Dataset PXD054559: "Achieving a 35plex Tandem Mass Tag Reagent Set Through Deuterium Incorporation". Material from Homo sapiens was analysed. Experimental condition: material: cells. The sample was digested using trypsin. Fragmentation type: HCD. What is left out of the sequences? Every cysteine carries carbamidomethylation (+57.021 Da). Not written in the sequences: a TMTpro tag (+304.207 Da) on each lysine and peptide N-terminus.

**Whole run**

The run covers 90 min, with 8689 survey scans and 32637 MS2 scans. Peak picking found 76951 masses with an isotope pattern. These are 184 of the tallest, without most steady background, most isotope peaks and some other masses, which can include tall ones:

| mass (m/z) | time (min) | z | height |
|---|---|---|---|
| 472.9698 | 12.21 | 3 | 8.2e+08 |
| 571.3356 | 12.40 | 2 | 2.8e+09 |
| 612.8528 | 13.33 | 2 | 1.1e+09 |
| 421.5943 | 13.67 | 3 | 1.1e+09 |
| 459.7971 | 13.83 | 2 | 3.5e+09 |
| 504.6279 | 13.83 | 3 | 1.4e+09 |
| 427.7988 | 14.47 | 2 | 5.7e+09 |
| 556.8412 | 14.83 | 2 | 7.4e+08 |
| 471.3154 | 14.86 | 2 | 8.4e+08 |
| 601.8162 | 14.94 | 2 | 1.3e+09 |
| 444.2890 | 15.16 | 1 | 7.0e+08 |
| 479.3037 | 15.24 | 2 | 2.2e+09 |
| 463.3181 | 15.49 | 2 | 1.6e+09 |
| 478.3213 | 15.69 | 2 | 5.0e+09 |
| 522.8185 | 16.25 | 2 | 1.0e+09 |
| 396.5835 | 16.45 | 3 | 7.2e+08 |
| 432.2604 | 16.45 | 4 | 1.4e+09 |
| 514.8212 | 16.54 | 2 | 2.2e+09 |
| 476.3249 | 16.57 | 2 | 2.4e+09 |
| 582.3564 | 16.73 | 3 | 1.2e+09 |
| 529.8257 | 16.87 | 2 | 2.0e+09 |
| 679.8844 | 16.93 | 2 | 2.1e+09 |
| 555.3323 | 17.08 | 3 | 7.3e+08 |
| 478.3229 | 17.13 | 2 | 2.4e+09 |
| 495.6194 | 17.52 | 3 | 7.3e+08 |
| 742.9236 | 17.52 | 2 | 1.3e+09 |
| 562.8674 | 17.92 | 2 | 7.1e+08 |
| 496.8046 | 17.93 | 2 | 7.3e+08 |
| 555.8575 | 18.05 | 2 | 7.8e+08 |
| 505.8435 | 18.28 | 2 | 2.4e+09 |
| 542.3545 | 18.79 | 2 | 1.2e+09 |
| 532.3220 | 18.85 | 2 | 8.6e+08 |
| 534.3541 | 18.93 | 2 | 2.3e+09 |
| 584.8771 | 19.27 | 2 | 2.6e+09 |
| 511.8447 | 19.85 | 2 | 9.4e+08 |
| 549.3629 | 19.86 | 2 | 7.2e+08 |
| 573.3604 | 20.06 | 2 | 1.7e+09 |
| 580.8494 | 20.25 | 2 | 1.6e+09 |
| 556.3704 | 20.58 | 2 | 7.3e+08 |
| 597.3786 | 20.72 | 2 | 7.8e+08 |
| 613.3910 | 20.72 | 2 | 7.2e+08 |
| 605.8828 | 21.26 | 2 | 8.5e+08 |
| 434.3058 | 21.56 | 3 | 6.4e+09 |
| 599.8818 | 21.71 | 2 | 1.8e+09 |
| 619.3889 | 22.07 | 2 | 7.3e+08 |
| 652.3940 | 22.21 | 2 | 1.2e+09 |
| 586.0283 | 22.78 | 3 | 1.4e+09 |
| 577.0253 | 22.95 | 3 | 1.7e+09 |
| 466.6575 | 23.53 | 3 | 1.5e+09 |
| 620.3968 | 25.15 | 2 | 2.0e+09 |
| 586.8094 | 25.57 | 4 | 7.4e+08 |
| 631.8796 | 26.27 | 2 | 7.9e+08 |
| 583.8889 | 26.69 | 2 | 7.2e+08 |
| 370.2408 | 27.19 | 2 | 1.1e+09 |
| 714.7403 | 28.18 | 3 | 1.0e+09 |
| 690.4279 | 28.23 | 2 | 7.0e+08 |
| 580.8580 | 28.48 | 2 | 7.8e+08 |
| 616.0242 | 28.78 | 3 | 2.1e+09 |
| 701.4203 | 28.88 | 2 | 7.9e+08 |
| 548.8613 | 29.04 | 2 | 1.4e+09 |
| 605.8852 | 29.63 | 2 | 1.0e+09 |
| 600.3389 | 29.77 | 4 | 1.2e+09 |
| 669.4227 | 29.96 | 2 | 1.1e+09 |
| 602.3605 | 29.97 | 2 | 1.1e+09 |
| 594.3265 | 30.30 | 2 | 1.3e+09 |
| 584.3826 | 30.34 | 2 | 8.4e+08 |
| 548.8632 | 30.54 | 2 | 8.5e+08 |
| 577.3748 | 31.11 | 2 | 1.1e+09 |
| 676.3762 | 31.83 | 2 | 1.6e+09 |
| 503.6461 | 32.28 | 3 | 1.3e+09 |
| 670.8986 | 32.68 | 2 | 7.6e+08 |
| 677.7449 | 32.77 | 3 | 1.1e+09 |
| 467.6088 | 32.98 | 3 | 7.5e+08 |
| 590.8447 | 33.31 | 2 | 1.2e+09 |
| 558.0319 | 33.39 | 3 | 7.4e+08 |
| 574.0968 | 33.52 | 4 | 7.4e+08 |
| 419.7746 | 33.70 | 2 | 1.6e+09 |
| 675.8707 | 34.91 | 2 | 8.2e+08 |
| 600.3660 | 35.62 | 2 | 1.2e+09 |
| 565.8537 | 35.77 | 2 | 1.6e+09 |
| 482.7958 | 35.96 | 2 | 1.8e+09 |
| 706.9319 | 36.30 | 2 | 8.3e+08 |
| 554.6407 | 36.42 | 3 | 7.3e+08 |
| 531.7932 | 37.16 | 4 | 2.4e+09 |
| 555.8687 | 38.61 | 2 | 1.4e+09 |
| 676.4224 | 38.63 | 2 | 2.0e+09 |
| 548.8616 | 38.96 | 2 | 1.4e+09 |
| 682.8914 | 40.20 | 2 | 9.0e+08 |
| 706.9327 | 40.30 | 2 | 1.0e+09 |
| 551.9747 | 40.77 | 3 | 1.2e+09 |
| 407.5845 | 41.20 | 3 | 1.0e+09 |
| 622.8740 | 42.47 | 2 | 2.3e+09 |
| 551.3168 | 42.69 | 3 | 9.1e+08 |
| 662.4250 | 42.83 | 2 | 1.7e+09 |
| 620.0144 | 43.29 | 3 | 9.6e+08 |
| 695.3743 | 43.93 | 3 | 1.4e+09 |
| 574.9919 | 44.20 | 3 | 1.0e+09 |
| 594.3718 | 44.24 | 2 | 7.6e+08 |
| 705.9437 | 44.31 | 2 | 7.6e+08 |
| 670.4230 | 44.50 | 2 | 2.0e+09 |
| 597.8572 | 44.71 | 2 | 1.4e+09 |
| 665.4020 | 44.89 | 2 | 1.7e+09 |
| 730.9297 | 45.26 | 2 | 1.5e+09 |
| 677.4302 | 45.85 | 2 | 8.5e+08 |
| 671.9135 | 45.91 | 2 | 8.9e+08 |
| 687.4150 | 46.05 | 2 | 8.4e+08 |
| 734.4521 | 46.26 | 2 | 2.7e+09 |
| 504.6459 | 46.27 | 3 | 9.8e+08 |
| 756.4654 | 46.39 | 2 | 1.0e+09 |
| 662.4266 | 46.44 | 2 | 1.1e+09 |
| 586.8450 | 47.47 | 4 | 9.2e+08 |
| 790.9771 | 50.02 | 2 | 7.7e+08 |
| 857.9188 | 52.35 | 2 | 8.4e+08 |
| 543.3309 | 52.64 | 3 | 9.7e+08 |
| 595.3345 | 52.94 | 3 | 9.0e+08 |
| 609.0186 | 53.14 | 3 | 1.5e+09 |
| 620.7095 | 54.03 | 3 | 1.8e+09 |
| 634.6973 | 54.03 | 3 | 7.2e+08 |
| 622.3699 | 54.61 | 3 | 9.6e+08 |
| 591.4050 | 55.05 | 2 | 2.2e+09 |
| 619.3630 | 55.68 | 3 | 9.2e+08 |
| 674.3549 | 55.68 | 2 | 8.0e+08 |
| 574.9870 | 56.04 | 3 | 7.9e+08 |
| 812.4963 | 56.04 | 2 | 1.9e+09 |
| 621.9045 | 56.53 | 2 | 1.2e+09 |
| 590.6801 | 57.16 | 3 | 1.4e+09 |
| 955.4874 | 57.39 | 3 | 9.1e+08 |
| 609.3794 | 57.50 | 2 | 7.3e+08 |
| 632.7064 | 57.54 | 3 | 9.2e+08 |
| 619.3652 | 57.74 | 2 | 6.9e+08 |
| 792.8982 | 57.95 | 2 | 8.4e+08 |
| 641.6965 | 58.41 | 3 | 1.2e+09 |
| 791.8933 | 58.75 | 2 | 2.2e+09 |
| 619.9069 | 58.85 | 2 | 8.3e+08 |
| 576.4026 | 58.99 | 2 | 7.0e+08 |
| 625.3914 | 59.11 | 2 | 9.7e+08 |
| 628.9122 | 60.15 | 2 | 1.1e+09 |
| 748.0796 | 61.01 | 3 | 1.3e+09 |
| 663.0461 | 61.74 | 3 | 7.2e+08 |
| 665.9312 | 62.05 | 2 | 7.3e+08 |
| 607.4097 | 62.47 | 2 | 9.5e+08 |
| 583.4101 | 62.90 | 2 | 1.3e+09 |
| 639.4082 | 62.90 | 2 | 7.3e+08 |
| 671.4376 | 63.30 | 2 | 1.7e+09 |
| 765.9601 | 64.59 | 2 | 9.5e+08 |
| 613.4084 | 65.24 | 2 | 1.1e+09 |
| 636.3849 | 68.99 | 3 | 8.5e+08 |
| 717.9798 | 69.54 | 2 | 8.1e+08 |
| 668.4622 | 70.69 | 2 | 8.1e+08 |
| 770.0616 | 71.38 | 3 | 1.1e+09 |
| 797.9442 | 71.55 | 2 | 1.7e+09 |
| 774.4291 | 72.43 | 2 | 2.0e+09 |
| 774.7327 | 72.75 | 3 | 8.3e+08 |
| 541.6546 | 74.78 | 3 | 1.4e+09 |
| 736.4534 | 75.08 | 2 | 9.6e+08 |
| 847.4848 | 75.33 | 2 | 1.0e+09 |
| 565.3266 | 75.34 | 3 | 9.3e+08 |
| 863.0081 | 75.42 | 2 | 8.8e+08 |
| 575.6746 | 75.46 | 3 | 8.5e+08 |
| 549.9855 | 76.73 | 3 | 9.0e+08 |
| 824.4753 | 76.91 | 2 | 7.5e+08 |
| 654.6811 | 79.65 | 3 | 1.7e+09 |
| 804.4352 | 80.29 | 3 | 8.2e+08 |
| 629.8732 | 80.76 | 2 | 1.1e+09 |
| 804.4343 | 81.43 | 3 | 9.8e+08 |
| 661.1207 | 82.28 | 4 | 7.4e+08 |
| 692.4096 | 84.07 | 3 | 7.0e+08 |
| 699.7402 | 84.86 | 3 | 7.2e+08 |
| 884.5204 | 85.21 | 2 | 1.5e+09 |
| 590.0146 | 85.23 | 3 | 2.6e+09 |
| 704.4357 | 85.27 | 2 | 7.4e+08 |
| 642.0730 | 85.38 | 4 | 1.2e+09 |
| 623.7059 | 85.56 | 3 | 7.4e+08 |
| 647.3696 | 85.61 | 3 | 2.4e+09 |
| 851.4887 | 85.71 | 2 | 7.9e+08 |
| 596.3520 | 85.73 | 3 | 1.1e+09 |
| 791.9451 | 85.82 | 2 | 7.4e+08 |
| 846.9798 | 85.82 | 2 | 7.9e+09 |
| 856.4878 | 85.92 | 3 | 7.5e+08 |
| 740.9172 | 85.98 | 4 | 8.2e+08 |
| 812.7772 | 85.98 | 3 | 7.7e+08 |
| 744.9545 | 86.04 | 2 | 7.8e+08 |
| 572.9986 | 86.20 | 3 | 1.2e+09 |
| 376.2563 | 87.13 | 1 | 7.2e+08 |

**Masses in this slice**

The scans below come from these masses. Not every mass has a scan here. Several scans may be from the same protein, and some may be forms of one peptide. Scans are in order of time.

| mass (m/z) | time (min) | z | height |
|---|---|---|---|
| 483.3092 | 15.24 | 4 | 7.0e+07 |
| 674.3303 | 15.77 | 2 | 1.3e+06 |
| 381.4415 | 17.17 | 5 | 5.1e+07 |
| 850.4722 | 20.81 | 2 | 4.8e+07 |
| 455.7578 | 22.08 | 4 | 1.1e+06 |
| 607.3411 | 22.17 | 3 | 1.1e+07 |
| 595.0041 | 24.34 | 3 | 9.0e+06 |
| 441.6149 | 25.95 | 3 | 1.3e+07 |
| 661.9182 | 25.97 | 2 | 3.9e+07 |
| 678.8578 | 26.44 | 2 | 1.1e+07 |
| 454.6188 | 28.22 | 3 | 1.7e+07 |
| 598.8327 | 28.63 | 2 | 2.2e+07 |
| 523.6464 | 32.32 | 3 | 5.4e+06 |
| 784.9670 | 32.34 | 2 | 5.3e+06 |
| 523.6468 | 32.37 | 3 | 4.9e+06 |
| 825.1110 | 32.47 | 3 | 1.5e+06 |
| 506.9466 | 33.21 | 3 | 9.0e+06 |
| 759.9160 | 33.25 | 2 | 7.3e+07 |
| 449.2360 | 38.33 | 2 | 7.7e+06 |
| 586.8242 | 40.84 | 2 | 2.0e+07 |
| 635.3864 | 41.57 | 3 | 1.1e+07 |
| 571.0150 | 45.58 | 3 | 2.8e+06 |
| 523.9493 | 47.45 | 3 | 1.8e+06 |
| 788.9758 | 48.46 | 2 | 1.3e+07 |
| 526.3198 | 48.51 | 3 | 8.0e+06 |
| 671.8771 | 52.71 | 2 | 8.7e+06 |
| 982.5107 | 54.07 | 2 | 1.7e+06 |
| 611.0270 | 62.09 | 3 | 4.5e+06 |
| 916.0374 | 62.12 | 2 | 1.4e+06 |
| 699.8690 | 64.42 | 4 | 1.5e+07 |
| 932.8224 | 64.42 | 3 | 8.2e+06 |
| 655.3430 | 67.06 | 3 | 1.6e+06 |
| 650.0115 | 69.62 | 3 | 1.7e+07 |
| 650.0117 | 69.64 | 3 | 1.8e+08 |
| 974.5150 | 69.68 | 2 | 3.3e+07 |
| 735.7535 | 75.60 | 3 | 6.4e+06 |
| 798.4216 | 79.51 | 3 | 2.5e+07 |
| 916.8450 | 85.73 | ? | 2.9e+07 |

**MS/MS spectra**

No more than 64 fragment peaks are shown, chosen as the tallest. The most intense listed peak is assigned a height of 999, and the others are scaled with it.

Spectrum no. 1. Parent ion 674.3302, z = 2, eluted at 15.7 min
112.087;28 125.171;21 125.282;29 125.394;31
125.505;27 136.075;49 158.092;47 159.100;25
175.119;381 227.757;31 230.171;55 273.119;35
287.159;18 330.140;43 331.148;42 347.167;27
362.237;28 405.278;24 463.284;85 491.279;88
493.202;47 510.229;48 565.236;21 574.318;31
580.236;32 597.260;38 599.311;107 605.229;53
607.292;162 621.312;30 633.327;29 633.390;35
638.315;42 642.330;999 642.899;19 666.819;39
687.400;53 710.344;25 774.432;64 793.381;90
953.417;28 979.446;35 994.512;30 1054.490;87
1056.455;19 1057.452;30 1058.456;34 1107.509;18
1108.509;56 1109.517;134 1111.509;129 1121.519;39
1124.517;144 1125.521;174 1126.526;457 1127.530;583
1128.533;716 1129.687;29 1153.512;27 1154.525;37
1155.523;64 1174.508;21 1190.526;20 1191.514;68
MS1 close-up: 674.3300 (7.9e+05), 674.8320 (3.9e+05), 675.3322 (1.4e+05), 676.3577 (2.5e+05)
Annotated peaks: 175.119 -> y1+ +R; 347.167 -> y3+ +GD; 510.229 -> y4+ +Y; 597.260 -> y5+ +S; 710.344 -> y6+ +L; 362.237 -> b1+ +G; 491.279 -> b2+ +E; 638.315 -> b3+ +M(ox); 158.092 -> y1-NH3+; 273.119 -> y2-NH3+; 330.140 -> y3-NH3+; 493.202 -> y4-NH3+; 580.236 -> y5-NH3+; 793.381 -> y7-CH4SO+; 574.318 -> b3-CH4SO+; 687.400 -> b4-CH4SO+; 774.432 -> b5-CH4SO+; 994.512 -> b7-CH4SO+; 1155.523 -> b8-H2O+; 463.284 -> a2+; 642.330 -> parent-CH4SO++; 112.087 -> Imm-R-NH3; 136.075 -> Imm-Y
Best hit: GEM(ox)LSYGDR
Match probability: 0.99

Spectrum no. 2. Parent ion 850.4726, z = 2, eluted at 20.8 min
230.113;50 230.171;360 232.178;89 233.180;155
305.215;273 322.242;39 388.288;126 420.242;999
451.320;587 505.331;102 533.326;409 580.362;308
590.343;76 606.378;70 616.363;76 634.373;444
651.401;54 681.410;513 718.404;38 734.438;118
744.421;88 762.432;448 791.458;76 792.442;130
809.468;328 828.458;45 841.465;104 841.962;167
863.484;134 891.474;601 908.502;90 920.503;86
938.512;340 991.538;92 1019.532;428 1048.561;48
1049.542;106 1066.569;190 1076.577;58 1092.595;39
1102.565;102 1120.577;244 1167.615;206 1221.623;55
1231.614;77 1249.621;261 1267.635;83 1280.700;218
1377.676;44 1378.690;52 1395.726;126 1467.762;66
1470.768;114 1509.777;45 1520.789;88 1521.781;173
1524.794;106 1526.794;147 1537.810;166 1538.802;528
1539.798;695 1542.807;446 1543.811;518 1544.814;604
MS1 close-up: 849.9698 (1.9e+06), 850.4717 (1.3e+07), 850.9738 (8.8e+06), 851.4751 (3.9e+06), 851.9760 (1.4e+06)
Annotated peaks: 451.320 -> y1+ +K; 580.362 -> y2+ +E; 681.410 -> y3+ +T; 809.468 -> y4+ +Q; 938.512 -> y5+ +E; 1066.569 -> y6+ +Q; 1167.615 -> y7+ +T; 1280.700 -> y8+ +L; 420.242 -> b1+ +D; 533.326 -> b2+ +L; 634.373 -> b3+ +T; 762.432 -> b4+ +Q; 891.474 -> b5+ +E; 1019.532 -> b6+ +Q; 1120.577 -> b7+ +T; 1249.621 -> b8+ +E; 791.458 -> y4-H2O+; 792.442 -> y4-NH3+; 920.503 -> y5-H2O+; 1048.561 -> y6-H2O+; 1049.542 -> y6-NH3+; 616.363 -> b3-H2O+; 744.421 -> b4-H2O+; 1102.565 -> b7-H2O+; 1231.614 -> b8-H2O+; 505.331 -> a2+; 606.378 -> a3+; 734.438 -> a4+; 863.484 -> a5+; 991.538 -> a6+; 1221.623 -> a8+; 841.465 -> parent-H2O++; 841.962 -> parent-NH3++; 230.113 -> int TQ; 305.215 -> cleaved tag
Best hit: DLTQEQTEK
Match probability: 0.99

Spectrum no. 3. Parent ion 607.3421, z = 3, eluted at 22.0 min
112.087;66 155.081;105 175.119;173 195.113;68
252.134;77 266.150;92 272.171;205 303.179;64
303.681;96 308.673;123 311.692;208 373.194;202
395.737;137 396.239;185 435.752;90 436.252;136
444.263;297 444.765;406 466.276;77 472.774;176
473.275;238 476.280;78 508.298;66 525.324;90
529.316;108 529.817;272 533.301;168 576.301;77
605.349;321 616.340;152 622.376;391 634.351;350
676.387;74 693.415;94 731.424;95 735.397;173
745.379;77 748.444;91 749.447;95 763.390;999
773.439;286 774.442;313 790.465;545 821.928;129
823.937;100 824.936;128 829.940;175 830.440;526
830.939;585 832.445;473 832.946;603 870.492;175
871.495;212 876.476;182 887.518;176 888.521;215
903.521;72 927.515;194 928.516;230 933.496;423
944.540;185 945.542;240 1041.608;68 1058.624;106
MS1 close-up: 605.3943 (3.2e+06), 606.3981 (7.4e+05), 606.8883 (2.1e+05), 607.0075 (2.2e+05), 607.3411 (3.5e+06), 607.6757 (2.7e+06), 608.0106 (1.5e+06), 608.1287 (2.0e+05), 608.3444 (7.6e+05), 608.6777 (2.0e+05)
Annotated peaks: 175.119 -> y1+ +R; 272.171 -> y2+ +P; 525.324 -> y4+ +PR; 622.376 -> y5+ +P; 311.692 -> y5++; 693.415 -> y6+ +A; 790.465 -> y7+ +P; 395.737 -> y7++; 887.518 -> y8+ +P; 444.263 -> y8++; 944.540 -> y9+ +G; 472.774 -> y9++; 529.316 -> y10++ +L; 476.280 -> b3+ +GGG; 533.301 -> b4+ +G; 634.351 -> b5+ +T; 763.390 -> b6+ +E; 876.476 -> b7+ +L; 933.496 -> b8+ +G; 508.298 -> y4-NH3+; 605.349 -> y5-NH3+; 303.179 -> y5-NH3++; 676.387 -> y6-NH3+; 773.439 -> y7-NH3+; 870.492 -> y8-NH3+; 435.752 -> y8-NH3++; 927.515 -> y9-NH3+; 616.340 -> b5-H2O+; 745.379 -> b6-H2O+; 735.397 -> a6+; 155.081 -> int GP; 195.113 -> int PP; 252.134 -> int GPP; 266.150 -> int PPA; 112.087 -> Imm-R-NH3
Best hit: GGGGTELGPPAPPRPR
Match probability: 0.99

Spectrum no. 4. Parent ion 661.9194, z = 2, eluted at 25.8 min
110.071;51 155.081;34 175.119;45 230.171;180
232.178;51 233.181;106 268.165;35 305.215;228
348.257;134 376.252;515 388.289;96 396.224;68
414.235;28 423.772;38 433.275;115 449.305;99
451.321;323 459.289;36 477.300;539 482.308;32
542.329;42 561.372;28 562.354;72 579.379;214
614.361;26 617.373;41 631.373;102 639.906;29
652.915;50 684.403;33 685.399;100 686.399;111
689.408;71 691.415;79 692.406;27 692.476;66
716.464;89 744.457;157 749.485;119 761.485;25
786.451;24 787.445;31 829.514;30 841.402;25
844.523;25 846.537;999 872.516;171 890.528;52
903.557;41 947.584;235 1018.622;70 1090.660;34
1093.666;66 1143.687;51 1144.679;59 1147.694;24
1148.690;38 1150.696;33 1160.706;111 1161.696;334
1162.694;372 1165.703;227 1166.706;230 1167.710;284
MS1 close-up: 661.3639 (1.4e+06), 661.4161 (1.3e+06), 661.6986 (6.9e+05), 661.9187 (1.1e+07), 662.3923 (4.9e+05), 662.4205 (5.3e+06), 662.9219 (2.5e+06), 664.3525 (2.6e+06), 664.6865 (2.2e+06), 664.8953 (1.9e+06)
Annotated peaks: 451.321 -> y1+ +K; 579.379 -> y2+ +Q; 749.485 -> y4+ +GL; 846.537 -> y5+ +P; 423.772 -> y5++; 947.584 -> y6+ +T; 376.252 -> b1+ +A; 477.300 -> b2+ +T; 631.373 -> b4+ +PG; 744.457 -> b5+ +L; 872.516 -> b6+ +Q; 561.372 -> y2-H2O+; 562.354 -> y2-NH3+; 829.514 -> y5-NH3+; 459.289 -> b2-H2O+; 348.257 -> a1+; 449.305 -> a2+; 716.464 -> a5+; 844.523 -> a6+; 652.915 -> parent-H2O++; 155.081 -> int PG; 268.165 -> int PGL; 396.224 -> int PGLQ; 305.215 -> cleaved tag
Best hit: ATPGLQK
Match probability: 0.99

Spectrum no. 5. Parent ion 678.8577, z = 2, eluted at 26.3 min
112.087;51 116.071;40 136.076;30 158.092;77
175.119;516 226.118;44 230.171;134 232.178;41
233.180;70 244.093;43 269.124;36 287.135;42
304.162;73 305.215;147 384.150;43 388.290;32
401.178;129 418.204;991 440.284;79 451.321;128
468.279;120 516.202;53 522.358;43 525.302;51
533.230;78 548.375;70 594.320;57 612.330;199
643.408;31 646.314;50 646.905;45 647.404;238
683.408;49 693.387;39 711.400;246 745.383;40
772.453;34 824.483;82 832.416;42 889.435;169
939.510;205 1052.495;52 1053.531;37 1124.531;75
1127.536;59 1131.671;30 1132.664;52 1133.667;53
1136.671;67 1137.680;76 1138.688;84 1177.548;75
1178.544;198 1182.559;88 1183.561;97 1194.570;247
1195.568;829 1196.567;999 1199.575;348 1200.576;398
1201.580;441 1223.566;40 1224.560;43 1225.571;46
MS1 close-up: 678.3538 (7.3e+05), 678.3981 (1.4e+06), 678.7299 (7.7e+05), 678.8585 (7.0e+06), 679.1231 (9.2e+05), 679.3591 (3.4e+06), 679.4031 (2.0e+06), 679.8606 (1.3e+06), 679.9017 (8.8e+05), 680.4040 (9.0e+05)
Annotated peaks: 175.119 -> y1+ +R; 304.162 -> y2+ +E; 418.204 -> y3+ +N; 533.230 -> y4+ +D; 646.314 -> y5+ +L; 745.383 -> y6+ +V; 832.416 -> y7+ +S; 889.435 -> y8+ +G; 468.279 -> b1+ +Y; 525.302 -> b2+ +G; 612.330 -> b3+ +S; 711.400 -> b4+ +V; 824.483 -> b5+ +L; 939.510 -> b6+ +D; 158.092 -> y1-NH3+; 287.135 -> y2-NH3+; 401.178 -> y3-NH3+; 516.202 -> y4-NH3+; 594.320 -> b3-H2O+; 693.387 -> b4-H2O+; 440.284 -> a1+; 683.408 -> a4+; 112.087 -> Imm-R-NH3; 136.076 -> Imm-Y; 305.215 -> cleaved tag
Best hit: YGSVLDNER
Match probability: 0.99

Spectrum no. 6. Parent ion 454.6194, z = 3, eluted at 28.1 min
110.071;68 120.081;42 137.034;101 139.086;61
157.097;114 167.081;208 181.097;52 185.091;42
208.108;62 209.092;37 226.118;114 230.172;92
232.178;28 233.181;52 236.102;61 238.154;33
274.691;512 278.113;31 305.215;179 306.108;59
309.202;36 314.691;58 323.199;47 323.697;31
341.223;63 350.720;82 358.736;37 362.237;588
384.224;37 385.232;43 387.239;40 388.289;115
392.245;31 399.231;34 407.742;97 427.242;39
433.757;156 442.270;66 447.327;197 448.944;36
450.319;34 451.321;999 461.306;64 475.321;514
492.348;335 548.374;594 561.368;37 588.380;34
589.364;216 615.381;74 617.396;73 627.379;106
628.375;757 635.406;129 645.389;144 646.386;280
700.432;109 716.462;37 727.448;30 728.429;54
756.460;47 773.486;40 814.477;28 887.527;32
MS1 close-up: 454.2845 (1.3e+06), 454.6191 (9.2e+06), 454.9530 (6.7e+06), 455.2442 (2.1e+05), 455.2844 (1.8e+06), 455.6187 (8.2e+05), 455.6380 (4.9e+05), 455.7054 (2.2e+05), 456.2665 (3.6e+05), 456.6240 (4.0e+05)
Annotated peaks: 451.321 -> y1+ +K; 548.374 -> y2+ +P; 274.691 -> y2++; 716.462 -> y4+ +AP; 358.736 -> y4++; 814.477 -> b5+; 448.944 -> parent-NH3+++; 305.215 -> cleaved tag
Best hit: MPLAPPK
Match probability: 0.70

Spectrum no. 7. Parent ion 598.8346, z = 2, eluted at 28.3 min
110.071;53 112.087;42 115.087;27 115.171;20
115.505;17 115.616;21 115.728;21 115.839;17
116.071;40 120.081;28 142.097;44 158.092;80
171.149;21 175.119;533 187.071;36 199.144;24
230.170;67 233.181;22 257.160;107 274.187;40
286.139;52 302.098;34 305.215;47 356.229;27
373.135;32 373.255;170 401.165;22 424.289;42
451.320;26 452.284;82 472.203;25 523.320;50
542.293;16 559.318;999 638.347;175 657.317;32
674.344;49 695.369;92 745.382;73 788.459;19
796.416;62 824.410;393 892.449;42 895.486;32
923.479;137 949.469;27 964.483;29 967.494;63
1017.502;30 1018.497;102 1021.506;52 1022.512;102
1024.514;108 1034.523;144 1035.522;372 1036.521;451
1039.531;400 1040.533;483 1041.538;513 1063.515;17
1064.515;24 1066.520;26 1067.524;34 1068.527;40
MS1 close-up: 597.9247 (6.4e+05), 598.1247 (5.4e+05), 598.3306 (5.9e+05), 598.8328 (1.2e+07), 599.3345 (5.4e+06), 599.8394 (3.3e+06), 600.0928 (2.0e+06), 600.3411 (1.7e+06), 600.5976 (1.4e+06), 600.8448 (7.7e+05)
Annotated peaks: 175.119 -> y1+ +R; 274.187 -> y2+ +V; 373.255 -> y3+ +V; 559.318 -> y5+ +GE; 674.344 -> y6+ +D; 745.382 -> y7+ +A; 452.284 -> b1+ +F; 523.320 -> b2+ +A; 638.347 -> b3+ +D; 695.369 -> b4+ +G; 824.410 -> b5+ +E; 923.479 -> b6+ +V; 158.092 -> y1-NH3+; 257.160 -> y2-NH3+; 356.229 -> y3-NH3+; 542.293 -> y5-NH3+; 657.317 -> y6-NH3+; 424.289 -> a1+; 796.416 -> a5+; 895.486 -> a6+; 171.149 -> int VV-CO; 187.071 -> int AD; 199.144 -> int VV; 286.139 -> int GEV; 302.098 -> int DGE; 373.135 -> int ADGE; 401.165 -> int DGEV; 112.087 -> Imm-R-NH3; 120.081 -> Imm-F; 305.215 -> cleaved tag
Best hit: FADGEVVR
Match probability: 0.99

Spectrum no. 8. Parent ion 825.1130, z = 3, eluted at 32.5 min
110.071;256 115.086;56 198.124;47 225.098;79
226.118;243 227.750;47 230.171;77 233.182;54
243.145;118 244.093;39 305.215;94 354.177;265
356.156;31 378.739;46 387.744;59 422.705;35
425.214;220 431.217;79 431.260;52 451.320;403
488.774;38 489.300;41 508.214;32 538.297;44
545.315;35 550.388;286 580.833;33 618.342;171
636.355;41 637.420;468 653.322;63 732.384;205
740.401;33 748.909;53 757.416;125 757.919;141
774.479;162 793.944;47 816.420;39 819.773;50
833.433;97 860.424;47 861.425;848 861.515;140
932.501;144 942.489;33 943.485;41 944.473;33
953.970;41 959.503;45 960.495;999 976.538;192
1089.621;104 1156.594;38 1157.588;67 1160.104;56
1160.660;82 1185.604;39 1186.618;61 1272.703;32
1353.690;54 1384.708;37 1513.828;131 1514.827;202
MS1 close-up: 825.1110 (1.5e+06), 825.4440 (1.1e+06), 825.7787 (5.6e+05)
Annotated peaks: 451.320 -> y1+ +K; 550.388 -> y2+ +V; 637.420 -> y3+ +S; 774.479 -> y4+ +H; 387.744 -> y4++; 861.515 -> y5+ +S; 431.260 -> y5++; 976.538 -> y6+ +D; 488.774 -> y6++; 1089.621 -> y7+ +I; 545.315 -> y7++; 1160.660 -> y8+ +A; 580.833 -> y8++; 1513.828 -> y11+ +PQQ; 757.416 -> y11++; 489.300 -> b2+ +PS; 618.342 -> b3+ +E; 732.384 -> b4+ +N; 861.425 -> b5+ +E; 960.495 -> b6+ +V; 1185.604 -> b8+ +PQ; 1384.708 -> b10+ +QA; 378.739 -> y4-H2O++; 959.503 -> y6-NH3+; 636.355 -> y9-NH3++; 748.909 -> y11-NH3++; 942.489 -> b6-H2O+; 833.433 -> a5+; 932.501 -> a6+; 198.124 -> int PQ-CO; 225.098 -> int SH; 226.118 -> int PQ; 244.093 -> int EN; 354.177 -> int PQQ; 425.214 -> int PQQA; 538.297 -> int PQQAI; 653.322 -> int PQQAID; 110.071 -> Imm-H; 305.215 -> cleaved tag; 757.919 -> y11++ isotope; 1514.827 -> y11+ isotope
Best hit: PSENEVPQQAIDSHSVK
Match probability: 0.99

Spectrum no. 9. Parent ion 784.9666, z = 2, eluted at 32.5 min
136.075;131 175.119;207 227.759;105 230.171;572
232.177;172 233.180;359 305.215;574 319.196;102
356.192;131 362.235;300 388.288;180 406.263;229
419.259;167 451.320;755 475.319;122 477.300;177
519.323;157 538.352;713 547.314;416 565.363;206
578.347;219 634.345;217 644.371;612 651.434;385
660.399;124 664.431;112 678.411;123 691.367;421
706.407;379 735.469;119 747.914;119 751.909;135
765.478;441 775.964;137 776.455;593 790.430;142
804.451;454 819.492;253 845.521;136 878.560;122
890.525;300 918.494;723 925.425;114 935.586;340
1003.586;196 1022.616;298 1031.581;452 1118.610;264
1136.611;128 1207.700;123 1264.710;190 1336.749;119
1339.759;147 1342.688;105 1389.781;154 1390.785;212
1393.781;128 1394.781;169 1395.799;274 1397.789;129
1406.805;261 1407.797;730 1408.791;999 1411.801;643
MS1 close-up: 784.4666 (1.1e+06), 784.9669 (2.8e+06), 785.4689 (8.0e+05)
Annotated peaks: 451.320 -> y1+ +K; 538.352 -> y2+ +S; 651.434 -> y3+ +L; 765.478 -> y4+ +N; 878.560 -> y5+ +L; 935.586 -> y6+ +G; 1022.616 -> y7+ +S; 1207.700 -> y9+ +GQ; 362.235 -> b1+ +G; 419.259 -> b2+ +G; 547.314 -> b3+ +Q; 634.345 -> b4+ +S; 691.367 -> b5+ +G; 804.451 -> b6+ +L; 918.494 -> b7+ +N; 1031.581 -> b8+ +L; 1118.610 -> b9+ +S; 519.323 -> a3+; 1003.586 -> a8+; 775.964 -> parent-H2O++; 776.455 -> parent-NH3++; 305.215 -> cleaved tag
Best hit: GGQSGLNLSK
Match probability: 0.99

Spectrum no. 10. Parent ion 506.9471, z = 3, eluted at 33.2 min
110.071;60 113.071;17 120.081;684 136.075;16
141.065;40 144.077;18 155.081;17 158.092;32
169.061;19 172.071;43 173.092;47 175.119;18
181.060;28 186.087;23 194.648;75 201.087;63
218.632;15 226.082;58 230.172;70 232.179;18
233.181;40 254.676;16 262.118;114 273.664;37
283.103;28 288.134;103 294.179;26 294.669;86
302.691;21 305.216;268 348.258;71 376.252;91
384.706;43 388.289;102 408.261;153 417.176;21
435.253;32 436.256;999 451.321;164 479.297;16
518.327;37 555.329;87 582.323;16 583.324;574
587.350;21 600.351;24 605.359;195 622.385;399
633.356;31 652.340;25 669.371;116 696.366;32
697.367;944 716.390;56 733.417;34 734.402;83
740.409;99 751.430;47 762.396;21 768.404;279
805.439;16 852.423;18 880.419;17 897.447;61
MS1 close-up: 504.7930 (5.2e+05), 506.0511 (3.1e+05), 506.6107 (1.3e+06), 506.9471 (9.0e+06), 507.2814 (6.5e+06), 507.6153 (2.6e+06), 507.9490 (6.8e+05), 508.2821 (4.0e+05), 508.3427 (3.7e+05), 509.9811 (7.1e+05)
Annotated peaks: 451.321 -> y1+ +K; 254.676 -> y2++ +G; 622.385 -> y3+ +N; 751.430 -> y4+ +E; 436.256 -> b1+ +M; 583.324 -> b2+ +F; 697.367 -> b3+ +N; 768.404 -> b4+ +A; 897.447 -> b5+ +E; 605.359 -> y3-NH3+; 733.417 -> y4-H2O+; 734.402 -> y4-NH3+; 805.439 -> y5-NH3+; 880.419 -> b5-NH3+; 408.261 -> a1+; 555.329 -> a2+; 669.371 -> a3+; 740.409 -> a4+; 144.077 -> int NG-CO; 158.092 -> int NA-CO; 172.071 -> int NG; 173.092 -> int AE-CO; 186.087 -> int NA; 201.087 -> int AE; 262.118 -> int FN; 120.081 -> Imm-F; 305.216 -> cleaved tag
Best hit: MFNAENGK
Match probability: 0.99

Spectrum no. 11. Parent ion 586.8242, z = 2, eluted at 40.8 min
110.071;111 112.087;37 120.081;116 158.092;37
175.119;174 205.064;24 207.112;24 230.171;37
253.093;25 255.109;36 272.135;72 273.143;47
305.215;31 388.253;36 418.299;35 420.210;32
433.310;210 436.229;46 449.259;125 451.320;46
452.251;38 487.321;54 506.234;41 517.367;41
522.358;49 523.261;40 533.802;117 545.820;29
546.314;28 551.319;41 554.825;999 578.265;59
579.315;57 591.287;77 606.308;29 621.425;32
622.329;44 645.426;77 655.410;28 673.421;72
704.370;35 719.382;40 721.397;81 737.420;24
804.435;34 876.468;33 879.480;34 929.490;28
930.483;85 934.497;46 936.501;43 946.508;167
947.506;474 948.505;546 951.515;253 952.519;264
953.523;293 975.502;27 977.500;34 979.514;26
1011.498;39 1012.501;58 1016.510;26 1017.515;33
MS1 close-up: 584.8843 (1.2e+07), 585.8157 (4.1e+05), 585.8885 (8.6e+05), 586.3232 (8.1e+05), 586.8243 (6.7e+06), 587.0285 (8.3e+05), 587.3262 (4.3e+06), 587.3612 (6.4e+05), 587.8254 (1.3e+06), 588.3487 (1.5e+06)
Annotated peaks: 175.119 -> y1+ +R; 436.229 -> y3+ +FN; 523.261 -> y4+ +S; 622.329 -> y5+ +V; 721.397 -> y6+ +V; 452.251 -> b1+ +M(ox); 551.319 -> b2+ +V; 737.420 -> b4+ +VS; 158.092 -> y1-NH3+; 272.135 -> y2-NH3+; 506.234 -> y4-NH3+; 704.370 -> y6-NH3+; 487.321 -> b2-CH4SO+; 673.421 -> b4-CH4SO+; 554.825 -> parent-CH4SO++; 112.087 -> Imm-R-NH3; 120.081 -> Imm-F; 305.215 -> cleaved tag
Best hit: M(ox)VVSFNR
Match probability: 0.90

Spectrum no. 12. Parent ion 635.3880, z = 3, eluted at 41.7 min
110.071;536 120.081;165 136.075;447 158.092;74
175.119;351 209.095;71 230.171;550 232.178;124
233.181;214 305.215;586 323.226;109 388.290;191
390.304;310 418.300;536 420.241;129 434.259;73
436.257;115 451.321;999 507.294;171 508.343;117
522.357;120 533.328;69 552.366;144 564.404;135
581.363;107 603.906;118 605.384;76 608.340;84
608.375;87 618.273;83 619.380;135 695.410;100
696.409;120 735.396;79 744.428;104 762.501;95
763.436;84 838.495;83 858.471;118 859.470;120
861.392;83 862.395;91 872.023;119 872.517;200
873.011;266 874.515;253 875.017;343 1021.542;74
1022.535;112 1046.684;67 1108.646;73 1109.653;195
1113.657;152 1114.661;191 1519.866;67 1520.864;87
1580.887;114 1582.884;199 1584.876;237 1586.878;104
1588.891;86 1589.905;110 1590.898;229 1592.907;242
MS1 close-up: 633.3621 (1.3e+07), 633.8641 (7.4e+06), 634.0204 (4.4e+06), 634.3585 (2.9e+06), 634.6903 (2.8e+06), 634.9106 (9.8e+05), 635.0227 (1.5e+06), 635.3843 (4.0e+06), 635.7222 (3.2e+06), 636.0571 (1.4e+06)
Annotated peaks: 451.321 -> y1+ +K; 1046.684 -> y3+ +YK; 605.384 -> y4++ +Y; 418.300 -> b1+ +I; 581.363 -> b2+ +Y; 695.410 -> b3+ +N; 858.471 -> b4+ +Y; 1021.542 -> b5+ +Y; 390.304 -> a1+; 136.075 -> Imm-Y; 305.215 -> cleaved tag; 859.470 -> b4+ isotope
Best hit: IYNYYKK
Match probability: 0.98

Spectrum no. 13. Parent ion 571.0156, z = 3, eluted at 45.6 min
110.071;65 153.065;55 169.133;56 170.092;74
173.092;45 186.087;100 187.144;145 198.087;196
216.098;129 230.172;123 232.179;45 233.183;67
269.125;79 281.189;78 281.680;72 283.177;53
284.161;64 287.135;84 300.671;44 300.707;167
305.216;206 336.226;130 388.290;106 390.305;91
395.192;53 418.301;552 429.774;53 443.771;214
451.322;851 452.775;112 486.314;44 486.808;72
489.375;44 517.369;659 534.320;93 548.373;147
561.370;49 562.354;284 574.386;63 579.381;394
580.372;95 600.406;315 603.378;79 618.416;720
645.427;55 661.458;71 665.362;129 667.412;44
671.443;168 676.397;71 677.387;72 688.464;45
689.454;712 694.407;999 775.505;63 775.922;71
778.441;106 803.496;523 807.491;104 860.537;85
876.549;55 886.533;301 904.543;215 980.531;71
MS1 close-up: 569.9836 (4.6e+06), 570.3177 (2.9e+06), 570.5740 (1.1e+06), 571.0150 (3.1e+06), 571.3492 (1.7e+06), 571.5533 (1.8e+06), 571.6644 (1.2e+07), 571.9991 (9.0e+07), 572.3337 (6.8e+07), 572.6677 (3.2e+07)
Annotated peaks: 451.322 -> y1+ +K; 579.381 -> y2+ +Q; 694.407 -> y3+ +D; 807.491 -> y4+ +I; 418.301 -> b1+ +L; 517.369 -> b2+ +V; 618.416 -> b3+ +T; 689.454 -> b4+ +A; 803.496 -> b5+ +N; 904.543 -> b6+ +T; 561.370 -> y2-H2O+; 562.354 -> y2-NH3+; 281.680 -> y2-NH3++; 676.397 -> y3-H2O+; 677.387 -> y3-NH3+; 600.406 -> b3-H2O+; 671.443 -> b4-H2O+; 886.533 -> b6-H2O+; 390.305 -> a1+; 489.375 -> a2+; 661.458 -> a4+; 775.505 -> a5+; 876.549 -> a6+; 173.092 -> int TA; 186.087 -> int AN; 198.087 -> int NT-H2O; 216.098 -> int NT; 269.125 -> int TAN-H2O; 287.135 -> int TAN; 305.216 -> cleaved tag
Best hit: LVTANTIDQK
Match probability: 0.99

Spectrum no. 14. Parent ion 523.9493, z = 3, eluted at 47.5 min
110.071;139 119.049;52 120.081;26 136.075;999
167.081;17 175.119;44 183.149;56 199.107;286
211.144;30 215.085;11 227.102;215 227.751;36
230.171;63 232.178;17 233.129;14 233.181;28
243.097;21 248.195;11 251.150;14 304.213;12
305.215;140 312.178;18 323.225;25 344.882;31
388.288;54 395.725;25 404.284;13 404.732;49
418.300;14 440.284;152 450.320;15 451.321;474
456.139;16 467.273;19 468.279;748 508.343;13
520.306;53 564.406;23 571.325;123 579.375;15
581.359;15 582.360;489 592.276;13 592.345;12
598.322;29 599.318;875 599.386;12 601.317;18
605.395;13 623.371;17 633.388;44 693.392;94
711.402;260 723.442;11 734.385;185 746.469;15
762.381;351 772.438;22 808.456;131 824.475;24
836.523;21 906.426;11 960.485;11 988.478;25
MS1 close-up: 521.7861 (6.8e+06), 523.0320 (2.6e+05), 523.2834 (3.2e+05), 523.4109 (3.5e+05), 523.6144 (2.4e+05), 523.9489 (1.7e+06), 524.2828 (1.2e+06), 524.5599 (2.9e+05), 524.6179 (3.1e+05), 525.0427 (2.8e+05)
Annotated peaks: 451.321 -> y1+ +K; 582.360 -> y2+ +M; 711.402 -> y3+ +E; 808.456 -> y4+ +P; 404.732 -> y4++; 468.279 -> b1+ +Y; 599.318 -> b2+ +M; 762.381 -> b3+ +Y; 988.478 -> b5+ +PE; 693.392 -> y3-H2O+; 395.725 -> y4-H2O++; 440.284 -> a1+; 571.325 -> a2+; 734.385 -> a3+; 960.485 -> a5+; 199.107 -> int PE-CO; 227.102 -> int PE; 136.075 -> Imm-Y; 305.215 -> cleaved tag
Best hit: YMYPEMK
Match probability: 0.99

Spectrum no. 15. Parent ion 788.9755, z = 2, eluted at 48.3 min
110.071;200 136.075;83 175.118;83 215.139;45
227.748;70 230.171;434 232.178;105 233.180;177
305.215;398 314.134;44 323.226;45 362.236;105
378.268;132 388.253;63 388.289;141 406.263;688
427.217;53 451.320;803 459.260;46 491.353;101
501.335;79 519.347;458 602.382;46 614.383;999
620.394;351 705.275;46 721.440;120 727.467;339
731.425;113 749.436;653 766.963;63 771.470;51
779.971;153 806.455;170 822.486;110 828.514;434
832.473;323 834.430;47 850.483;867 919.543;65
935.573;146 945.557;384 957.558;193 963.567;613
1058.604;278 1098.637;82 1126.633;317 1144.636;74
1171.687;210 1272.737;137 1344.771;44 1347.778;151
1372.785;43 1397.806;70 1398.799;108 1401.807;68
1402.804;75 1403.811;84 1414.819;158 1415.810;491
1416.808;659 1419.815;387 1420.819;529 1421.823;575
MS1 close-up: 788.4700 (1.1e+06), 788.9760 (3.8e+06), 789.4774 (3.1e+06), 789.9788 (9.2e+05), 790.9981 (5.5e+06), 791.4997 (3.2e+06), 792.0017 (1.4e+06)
Annotated peaks: 451.320 -> y1+ +K; 614.383 -> y2+ +Y; 727.467 -> y3+ +I; 828.514 -> y4+ +T; 957.558 -> y5+ +E; 1058.604 -> y6+ +T; 1171.687 -> y7+ +L; 406.263 -> b1+ +T; 519.347 -> b2+ +L; 620.394 -> b3+ +T; 749.436 -> b4+ +E; 850.483 -> b5+ +T; 963.567 -> b6+ +I; 1126.633 -> b7+ +Y; 501.335 -> b2-H2O+; 602.382 -> b3-H2O+; 731.425 -> b4-H2O+; 832.473 -> b5-H2O+; 945.557 -> b6-H2O+; 378.268 -> a1+; 491.353 -> a2+; 721.440 -> a4+; 822.486 -> a5+; 935.573 -> a6+; 1098.637 -> a7+; 779.971 -> parent-H2O++; 215.139 -> int LT; 136.075 -> Imm-Y; 305.215 -> cleaved tag
Best hit: TLTETIYK
Match probability: 0.99

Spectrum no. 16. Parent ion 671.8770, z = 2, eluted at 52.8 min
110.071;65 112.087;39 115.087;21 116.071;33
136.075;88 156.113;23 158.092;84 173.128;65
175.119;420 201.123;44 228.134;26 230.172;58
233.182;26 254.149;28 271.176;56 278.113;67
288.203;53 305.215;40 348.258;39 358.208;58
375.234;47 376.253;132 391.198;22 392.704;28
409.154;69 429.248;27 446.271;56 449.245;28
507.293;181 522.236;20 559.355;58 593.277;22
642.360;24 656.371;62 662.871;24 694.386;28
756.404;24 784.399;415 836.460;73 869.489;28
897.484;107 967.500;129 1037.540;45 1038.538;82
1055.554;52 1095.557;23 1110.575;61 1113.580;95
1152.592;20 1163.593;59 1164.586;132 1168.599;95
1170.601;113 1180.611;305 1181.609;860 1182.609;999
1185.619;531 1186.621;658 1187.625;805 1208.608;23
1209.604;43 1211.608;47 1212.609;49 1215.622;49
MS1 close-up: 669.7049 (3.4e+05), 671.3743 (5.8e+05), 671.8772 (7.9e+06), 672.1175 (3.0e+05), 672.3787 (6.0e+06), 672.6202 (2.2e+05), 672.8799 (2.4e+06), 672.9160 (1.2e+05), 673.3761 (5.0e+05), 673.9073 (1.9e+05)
Annotated peaks: 175.119 -> y1+ +R; 288.203 -> y2+ +L; 375.234 -> y3+ +S; 446.271 -> y4+ +A; 559.355 -> y5+ +L; 836.460 -> y7+ +YN; 967.500 -> y8+ +M; 376.253 -> b1+ +A; 507.293 -> b2+ +M; 784.399 -> b4+ +YN; 897.484 -> b5+ +L; 1055.554 -> b7+ +AS; 158.092 -> y1-NH3+; 271.176 -> y2-NH3+; 358.208 -> y3-NH3+; 429.248 -> y4-NH3+; 656.371 -> y6-NH3+; 1037.540 -> b7-H2O+; 1038.538 -> b7-NH3+; 348.258 -> a1+; 642.360 -> a3+; 756.404 -> a4+; 869.489 -> a5+; 662.871 -> parent-H2O++; 391.198 -> int YNL; 409.154 -> int MYN; 522.236 -> int MYNL; 112.087 -> Imm-R-NH3; 136.075 -> Imm-Y; 305.215 -> cleaved tag
Best hit: AMYNLASLR
Match probability: 0.99

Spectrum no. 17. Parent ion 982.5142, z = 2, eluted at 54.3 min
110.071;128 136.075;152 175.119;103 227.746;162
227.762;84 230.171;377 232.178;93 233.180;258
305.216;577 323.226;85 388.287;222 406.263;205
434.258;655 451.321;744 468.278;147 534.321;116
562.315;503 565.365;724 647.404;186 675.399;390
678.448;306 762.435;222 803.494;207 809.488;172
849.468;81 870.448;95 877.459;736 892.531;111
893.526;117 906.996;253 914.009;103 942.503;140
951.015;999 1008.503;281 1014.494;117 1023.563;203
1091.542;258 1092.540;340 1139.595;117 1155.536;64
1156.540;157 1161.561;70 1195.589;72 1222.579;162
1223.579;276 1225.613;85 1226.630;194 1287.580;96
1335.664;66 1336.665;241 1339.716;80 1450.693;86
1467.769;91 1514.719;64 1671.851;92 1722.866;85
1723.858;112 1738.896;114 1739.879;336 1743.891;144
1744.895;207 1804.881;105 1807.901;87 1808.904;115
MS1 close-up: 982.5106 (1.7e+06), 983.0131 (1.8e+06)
Annotated peaks: 451.321 -> y1+ +K; 565.365 -> y2+ +N; 678.448 -> y3+ +I; 809.488 -> y4+ +M; 434.258 -> b1+ +E; 562.315 -> b2+ +Q; 675.399 -> b3+ +L; 762.435 -> b4+ +S; 877.459 -> b5+ +D; 1008.503 -> b6+ +M; 1155.536 -> b7+ +M(ox); 892.531 -> y5-CH4SO+; 1023.563 -> y6-CH4SO+; 1091.542 -> b7-CH4SO+; 1222.579 -> b8-CH4SO+; 1335.664 -> b9-CH4SO+; 406.263 -> a1+; 534.321 -> a2+; 647.404 -> a3+; 849.468 -> a5+; 305.216 -> cleaved tag; 1092.540 -> b7-CH4SO+ isotope
Best hit: EQLSDMM(ox)MINK
Match probability: 0.95

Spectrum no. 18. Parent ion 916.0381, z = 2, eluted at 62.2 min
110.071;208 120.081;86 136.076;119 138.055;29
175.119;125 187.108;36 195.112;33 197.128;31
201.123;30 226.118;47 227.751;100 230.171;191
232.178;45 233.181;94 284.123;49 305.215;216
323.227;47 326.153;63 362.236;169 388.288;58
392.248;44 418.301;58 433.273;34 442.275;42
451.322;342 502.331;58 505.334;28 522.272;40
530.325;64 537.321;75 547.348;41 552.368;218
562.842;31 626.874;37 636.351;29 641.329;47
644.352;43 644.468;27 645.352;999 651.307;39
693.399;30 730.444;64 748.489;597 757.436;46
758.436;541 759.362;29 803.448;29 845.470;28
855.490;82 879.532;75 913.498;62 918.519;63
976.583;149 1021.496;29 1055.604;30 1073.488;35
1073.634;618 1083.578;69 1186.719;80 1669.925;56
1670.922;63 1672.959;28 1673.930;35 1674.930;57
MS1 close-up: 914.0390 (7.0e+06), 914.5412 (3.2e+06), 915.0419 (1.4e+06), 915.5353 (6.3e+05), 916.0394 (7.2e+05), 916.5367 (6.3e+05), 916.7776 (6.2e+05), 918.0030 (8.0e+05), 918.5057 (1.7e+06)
Annotated peaks: 451.322 -> y1+ +K; 552.368 -> y2+ +T; 748.489 -> y4+ +PV; 879.532 -> y5+ +M; 976.583 -> y6+ +P; 1073.634 -> y7+ +P; 537.321 -> y7++; 1186.719 -> y8+ +L; 362.236 -> b1+ +G; 530.325 -> b3+ +PA; 645.352 -> b4+ +D; 758.436 -> b5+ +L; 855.490 -> b6+ +P; 1083.578 -> b8+ +PM; 502.331 -> a3+; 730.444 -> a5+; 195.112 -> int PP; 197.128 -> int PV; 201.123 -> int VT; 284.123 -> int PAD; 326.153 -> int PPM; 522.272 -> int PPMPV; 305.215 -> cleaved tag
Best hit: GPADLPPMPVTK
Match probability: 0.99

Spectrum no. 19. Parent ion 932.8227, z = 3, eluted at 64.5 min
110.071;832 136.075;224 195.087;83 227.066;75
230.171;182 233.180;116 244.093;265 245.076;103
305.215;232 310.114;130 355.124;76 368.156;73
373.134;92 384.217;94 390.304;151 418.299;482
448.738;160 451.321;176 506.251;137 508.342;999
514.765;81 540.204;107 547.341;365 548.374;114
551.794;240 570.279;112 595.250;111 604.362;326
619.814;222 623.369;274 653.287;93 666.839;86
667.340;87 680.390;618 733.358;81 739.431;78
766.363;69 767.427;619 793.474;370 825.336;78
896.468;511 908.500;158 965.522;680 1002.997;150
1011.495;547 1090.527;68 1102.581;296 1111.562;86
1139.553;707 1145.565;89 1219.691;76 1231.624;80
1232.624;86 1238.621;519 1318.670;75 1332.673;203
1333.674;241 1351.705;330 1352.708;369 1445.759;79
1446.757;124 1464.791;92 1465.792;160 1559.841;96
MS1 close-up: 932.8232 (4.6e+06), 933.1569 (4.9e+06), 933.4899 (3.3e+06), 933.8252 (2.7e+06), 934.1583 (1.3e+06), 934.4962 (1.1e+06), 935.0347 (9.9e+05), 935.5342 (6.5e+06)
Annotated peaks: 451.321 -> y1+ +K; 508.342 -> y2+ +G; 623.369 -> y3+ +N(deam); 680.390 -> y4+ +G; 793.474 -> y5+ +L; 908.500 -> y6+ +D; 965.522 -> y7+ +G; 1102.581 -> y8+ +H; 551.794 -> y8++; 1231.624 -> y9+ +E; 1332.673 -> y10+ +T; 666.839 -> y10++; 1445.759 -> y11+ +I; 418.299 -> b1+ +I; 547.341 -> b2+ +E; 604.362 -> b3+ +G; 767.427 -> b4+ +Y; 896.468 -> b5+ +E; 1011.495 -> b6+ +D; 1139.553 -> b7+ +Q; 1238.621 -> b8+ +V; 1351.705 -> b9+ +L; 1464.791 -> b10+ +I; 390.304 -> a1+; 739.431 -> a4+; 1111.562 -> a7+; 195.087 -> int HG; 227.066 -> int ED-H2O; 244.093 -> int DQ; 245.076 -> int ED; 310.114 -> int HGD; 355.124 -> int EDQ-H2O; 368.156 -> int TEH; 373.134 -> int EDQ; 110.071 -> Imm-H; 136.075 -> Imm-Y; 305.215 -> cleaved tag; 667.340 -> y10++ isotope; 1232.624 -> y9+ isotope; 1333.674 -> y10+ isotope; 1352.708 -> b9+ isotope; 1446.757 -> y11+ isotope; 1465.792 -> b10+ isotope
Best hit: IEGYEDQVLITEHGDLGN(deam)GK
Match probability: 0.99

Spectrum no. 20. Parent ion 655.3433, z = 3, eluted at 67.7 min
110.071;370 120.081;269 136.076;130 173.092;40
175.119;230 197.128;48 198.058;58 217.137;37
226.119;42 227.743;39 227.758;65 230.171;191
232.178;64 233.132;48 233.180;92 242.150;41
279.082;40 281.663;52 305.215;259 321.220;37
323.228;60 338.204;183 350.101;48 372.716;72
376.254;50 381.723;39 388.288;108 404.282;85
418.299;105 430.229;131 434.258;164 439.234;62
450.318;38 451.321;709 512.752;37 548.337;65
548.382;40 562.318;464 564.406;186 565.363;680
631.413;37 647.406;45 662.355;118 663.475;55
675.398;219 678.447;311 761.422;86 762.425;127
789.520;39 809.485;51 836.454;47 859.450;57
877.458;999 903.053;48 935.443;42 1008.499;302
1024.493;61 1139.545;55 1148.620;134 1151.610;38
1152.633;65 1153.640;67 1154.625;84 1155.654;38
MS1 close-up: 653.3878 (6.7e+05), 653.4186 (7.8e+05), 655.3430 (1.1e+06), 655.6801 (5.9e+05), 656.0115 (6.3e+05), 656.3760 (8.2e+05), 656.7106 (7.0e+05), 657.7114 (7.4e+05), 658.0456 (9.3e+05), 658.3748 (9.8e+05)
Same neutral mass as scan 17, at another charge, but 13 min later. A modification may sit on another residue here, which would move the fragments between the two sites. The peaks in common include scan 17's b2+, b3+, b4+, b5+, y1+, y2+, y3+ and y4+.
Annotated peaks: 451.321 -> y1+ +K; 565.363 -> y2+ +N; 678.447 -> y3+ +I; 809.485 -> y4+ +M; 434.258 -> b1+ +E; 562.318 -> b2+ +Q; 675.398 -> b3+ +L; 762.425 -> b4+ +S; 877.458 -> b5+ +D; 1024.493 -> b6+ +M(ox); 548.337 -> y2-NH3+; 859.450 -> b5-H2O+; 647.406 -> a3+; 242.150 -> int QL; 279.082 -> int M(ox)M; 350.101 -> int SDM(ox); 305.215 -> cleaved tag
Best hit: EQLSDM(ox)MMINK
Match probability: 0.65
Other candidates: EQLSDMM(ox)MINK 0.25; EQLSDMMM(ox)INK 0.10
The doubt is over which residue is modified.

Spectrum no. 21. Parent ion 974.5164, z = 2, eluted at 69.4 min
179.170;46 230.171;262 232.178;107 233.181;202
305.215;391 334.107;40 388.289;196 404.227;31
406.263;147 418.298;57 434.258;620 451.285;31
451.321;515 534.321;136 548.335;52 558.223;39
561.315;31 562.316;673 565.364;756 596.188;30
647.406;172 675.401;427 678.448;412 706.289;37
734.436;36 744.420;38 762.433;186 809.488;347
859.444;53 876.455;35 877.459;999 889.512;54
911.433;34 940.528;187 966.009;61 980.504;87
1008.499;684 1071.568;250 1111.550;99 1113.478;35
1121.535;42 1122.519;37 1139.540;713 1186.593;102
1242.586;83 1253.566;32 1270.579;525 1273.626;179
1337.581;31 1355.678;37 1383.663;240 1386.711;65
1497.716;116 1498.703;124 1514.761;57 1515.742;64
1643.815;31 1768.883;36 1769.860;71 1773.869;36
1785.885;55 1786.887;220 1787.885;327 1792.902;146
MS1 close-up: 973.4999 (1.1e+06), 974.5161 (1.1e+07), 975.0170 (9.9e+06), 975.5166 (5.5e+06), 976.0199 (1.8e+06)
Against scan 17, the neutral mass is about 16.00 Da lighter. The peaks in common include that scan's b3+, b4+, b5+, b6+, y1+, y2+, y3+ and y4+. Shifted by that mass: scan 17's b7+ to 1139.540.
Annotated peaks: 451.321 -> y1+ +K; 565.364 -> y2+ +N; 678.448 -> y3+ +I; 809.488 -> y4+ +M; 940.528 -> y5+ +M; 1071.568 -> y6+ +M; 1186.593 -> y7+ +D; 1273.626 -> y8+ +S; 1386.711 -> y9+ +L; 1514.761 -> y10+ +Q; 434.258 -> b1+ +E; 562.316 -> b2+ +Q; 675.401 -> b3+ +L; 762.433 -> b4+ +S; 877.459 -> b5+ +D; 1008.499 -> b6+ +M; 1139.540 -> b7+ +M; 1270.579 -> b8+ +M; 1383.663 -> b9+ +I; 1497.716 -> b10+ +N; 548.335 -> y2-NH3+; 744.420 -> b4-H2O+; 859.444 -> b5-H2O+; 1121.535 -> b7-H2O+; 1122.519 -> b7-NH3+; 406.263 -> a1+; 534.321 -> a2+; 647.406 -> a3+; 734.436 -> a4+; 980.504 -> a6+; 1111.550 -> a7+; 1242.586 -> a8+; 1355.678 -> a9+; 966.009 -> parent-NH3++; 334.107 -> int SDM; 305.215 -> cleaved tag
Best hit: EQLSDMMMINK
Match probability: 0.99

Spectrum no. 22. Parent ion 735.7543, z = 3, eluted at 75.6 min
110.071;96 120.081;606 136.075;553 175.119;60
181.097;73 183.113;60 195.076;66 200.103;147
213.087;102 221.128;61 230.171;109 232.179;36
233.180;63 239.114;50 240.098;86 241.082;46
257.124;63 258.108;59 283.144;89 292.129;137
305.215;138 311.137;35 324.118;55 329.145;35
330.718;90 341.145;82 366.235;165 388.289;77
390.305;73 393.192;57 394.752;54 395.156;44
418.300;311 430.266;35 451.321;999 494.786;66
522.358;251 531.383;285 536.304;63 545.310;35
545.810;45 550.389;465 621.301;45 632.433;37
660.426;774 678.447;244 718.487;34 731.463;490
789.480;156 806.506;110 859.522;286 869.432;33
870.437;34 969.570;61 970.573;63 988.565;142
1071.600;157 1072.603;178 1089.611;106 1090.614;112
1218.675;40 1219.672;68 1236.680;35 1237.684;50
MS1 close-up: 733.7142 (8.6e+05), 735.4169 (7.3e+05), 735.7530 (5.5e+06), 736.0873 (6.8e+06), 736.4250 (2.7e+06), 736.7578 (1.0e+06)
Annotated peaks: 451.321 -> y1+ +K; 550.389 -> y2+ +V; 678.447 -> y3+ +Q; 806.506 -> y4+ +Q; 969.570 -> y5+ +Y; 418.300 -> b1+ +I; 531.383 -> b2+ +L; 660.426 -> b3+ +E; 731.463 -> b4+ +A; 859.522 -> b5+ +Q; 988.565 -> b6+ +E; 1089.611 -> b7+ +T; 1236.680 -> b8+ +F; 789.480 -> y4-NH3+; 1071.600 -> b7-H2O+; 1218.675 -> b8-H2O+; 390.305 -> a1+; 632.433 -> a3+; 200.103 -> int AQ; 240.098 -> int QE-H2O; 257.124 -> int QQ; 258.108 -> int QE; 283.144 -> int FY-CO; 292.129 -> int YQ; 311.137 -> int FY; 329.145 -> int EAQ; 120.081 -> Imm-F; 136.075 -> Imm-Y; 305.215 -> cleaved tag; 970.573 -> y5+ isotope; 1072.603 -> b7-H2O+ isotope; 1090.614 -> b7+ isotope; 1237.684 -> b8+ isotope
Best hit: ILEAQETFYQQVK
Match probability: 0.99

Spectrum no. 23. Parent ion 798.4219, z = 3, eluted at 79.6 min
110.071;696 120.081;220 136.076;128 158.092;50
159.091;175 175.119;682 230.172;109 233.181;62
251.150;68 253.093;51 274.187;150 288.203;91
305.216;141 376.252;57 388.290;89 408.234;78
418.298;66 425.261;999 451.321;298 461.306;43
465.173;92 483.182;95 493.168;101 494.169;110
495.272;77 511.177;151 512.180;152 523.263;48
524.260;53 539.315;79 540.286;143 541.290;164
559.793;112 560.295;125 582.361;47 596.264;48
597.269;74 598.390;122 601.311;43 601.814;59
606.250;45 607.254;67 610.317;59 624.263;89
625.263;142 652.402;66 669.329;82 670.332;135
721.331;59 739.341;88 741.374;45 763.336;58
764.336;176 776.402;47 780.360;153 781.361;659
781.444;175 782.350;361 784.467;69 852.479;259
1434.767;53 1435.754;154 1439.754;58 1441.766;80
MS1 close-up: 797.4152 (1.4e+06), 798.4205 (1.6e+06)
Annotated peaks: 451.321 -> y1+ +K; 598.390 -> y2+ +F; 784.467 -> y3+ +W; 376.252 -> b1+ +A; 539.315 -> b2+ +Y; 652.402 -> b3+ +L; 781.444 -> b4+ +E; 852.479 -> b5+ +A; 495.272 -> b6++ +H; 559.793 -> b7++ +E; 610.317 -> b8++ +T; 601.311 -> b8-H2O++; 110.071 -> Imm-H; 120.081 -> Imm-F; 136.076 -> Imm-Y; 159.091 -> Imm-W; 305.216 -> cleaved tag; 560.295 -> b7++ isotope; 601.814 -> b8-H2O++ isotope
Best hit: AYLEAHETFNEWFK
Match probability: 0.99

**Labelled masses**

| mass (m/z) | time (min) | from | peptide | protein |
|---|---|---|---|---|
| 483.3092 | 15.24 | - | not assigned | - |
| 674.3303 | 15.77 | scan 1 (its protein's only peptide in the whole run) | GEM(ox)LSYGDR | QNG1 (rests on one peptide) |
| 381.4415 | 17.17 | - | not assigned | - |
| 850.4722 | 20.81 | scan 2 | DLTQEQTEK | FAF2 |
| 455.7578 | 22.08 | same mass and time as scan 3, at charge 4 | GGGGTELGPPAPPRPR | MEPCE |
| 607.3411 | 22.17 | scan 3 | GGGGTELGPPAPPRPR | MEPCE |
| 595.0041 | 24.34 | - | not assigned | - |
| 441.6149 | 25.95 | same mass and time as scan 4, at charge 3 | ATPGLQK | NUP107 |
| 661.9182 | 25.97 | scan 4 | ATPGLQK | NUP107 |
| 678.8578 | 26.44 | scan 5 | YGSVLDNER | IQGAP1 |
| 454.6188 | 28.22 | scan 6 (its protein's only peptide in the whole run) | MPLAPPK (uncertain) | TTN, if the peptide is right (rests on one peptide) |
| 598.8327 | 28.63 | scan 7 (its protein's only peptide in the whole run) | FADGEVVR | LBR (rests on one peptide) |
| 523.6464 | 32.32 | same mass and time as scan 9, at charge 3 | GGQSGLNLSK | HELLS |
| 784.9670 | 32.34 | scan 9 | GGQSGLNLSK | HELLS |
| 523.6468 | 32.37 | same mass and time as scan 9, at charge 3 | GGQSGLNLSK | HELLS |
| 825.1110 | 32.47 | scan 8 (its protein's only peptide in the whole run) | PSENEVPQQAIDSHSVK | TACC1 (rests on one peptide) |
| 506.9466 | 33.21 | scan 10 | MFNAENGK | TALDO1 |
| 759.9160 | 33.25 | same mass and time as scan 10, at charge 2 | MFNAENGK | TALDO1 |
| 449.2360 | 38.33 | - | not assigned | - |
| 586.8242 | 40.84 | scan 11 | M(ox)VVSFNR | IQGAP1 (or a close relative) |
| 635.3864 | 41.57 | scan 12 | IYNYYKK | TALDO1 |
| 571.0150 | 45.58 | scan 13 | LVTANTIDQK | HELLS |
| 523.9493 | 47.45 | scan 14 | YMYPEMK | DENND11 |
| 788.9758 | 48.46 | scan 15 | TLTETIYK | MEPCE |
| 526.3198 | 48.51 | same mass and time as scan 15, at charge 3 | TLTETIYK | MEPCE |
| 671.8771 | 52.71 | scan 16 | AMYNLASLR | DHX30 |
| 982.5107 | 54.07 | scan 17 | EQLSDMM(ox)MINK | IQGAP1 |
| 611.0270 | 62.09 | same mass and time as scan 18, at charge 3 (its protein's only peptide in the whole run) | GPADLPPMPVTK | RC3H1 (rests on one peptide) |
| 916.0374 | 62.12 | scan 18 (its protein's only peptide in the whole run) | GPADLPPMPVTK | RC3H1 (rests on one peptide) |
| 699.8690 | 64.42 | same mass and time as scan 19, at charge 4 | IEGYEDQVLITEHGDLGN(deam)GK | CAPZA2 |
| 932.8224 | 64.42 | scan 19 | IEGYEDQVLITEHGDLGN(deam)GK | CAPZA2 |
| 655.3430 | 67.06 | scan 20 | EQLSDM(ox)MMINK (site uncertain) | IQGAP1 |
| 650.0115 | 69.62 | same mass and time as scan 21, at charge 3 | EQLSDMMMINK | IQGAP1 |
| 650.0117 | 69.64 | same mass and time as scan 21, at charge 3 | EQLSDMMMINK | IQGAP1 |
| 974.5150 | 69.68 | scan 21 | EQLSDMMMINK | IQGAP1 |
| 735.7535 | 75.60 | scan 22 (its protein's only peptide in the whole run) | ILEAQETFYQQVK | TINF2 (rests on one peptide) |
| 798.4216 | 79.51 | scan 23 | AYLEAHETFNEWFK | NUP107 |
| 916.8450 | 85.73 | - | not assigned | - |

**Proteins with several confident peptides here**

- Scans 3 and 15: 2 peptides of 7SK snRNA methylphosphate capping enzyme (MEPCE, Q7L2J0). These scans cover residues 118-133 and 628-635 of its 689 residues.
- Scans 4 and 23: 2 peptides of Nuclear pore complex protein Nup107 (NUP107, P57740). These scans cover residues 195-201 and 752-765 of its 925 residues.
- Scans 5, 11, 17, 20 and 21: 3 peptides of Ras GTPase-activating-like protein IQGAP1 (IQGAP1, P46940). These scans cover residues 17-25, 943-953 and 1054-1060 of its 1657 residues. 1 of the peptides could also come from a close relative.
- Scans 9 and 13: 2 peptides of Lymphoid-specific helicase (HELLS, Q9NRZ9). These scans cover residues 722-731 and 754-763 of its 838 residues.
- Scans 10 and 12: 2 peptides of Transaldolase (TALDO1, P37837). These scans cover residues 220-226 and 330-337 of its 337 residues.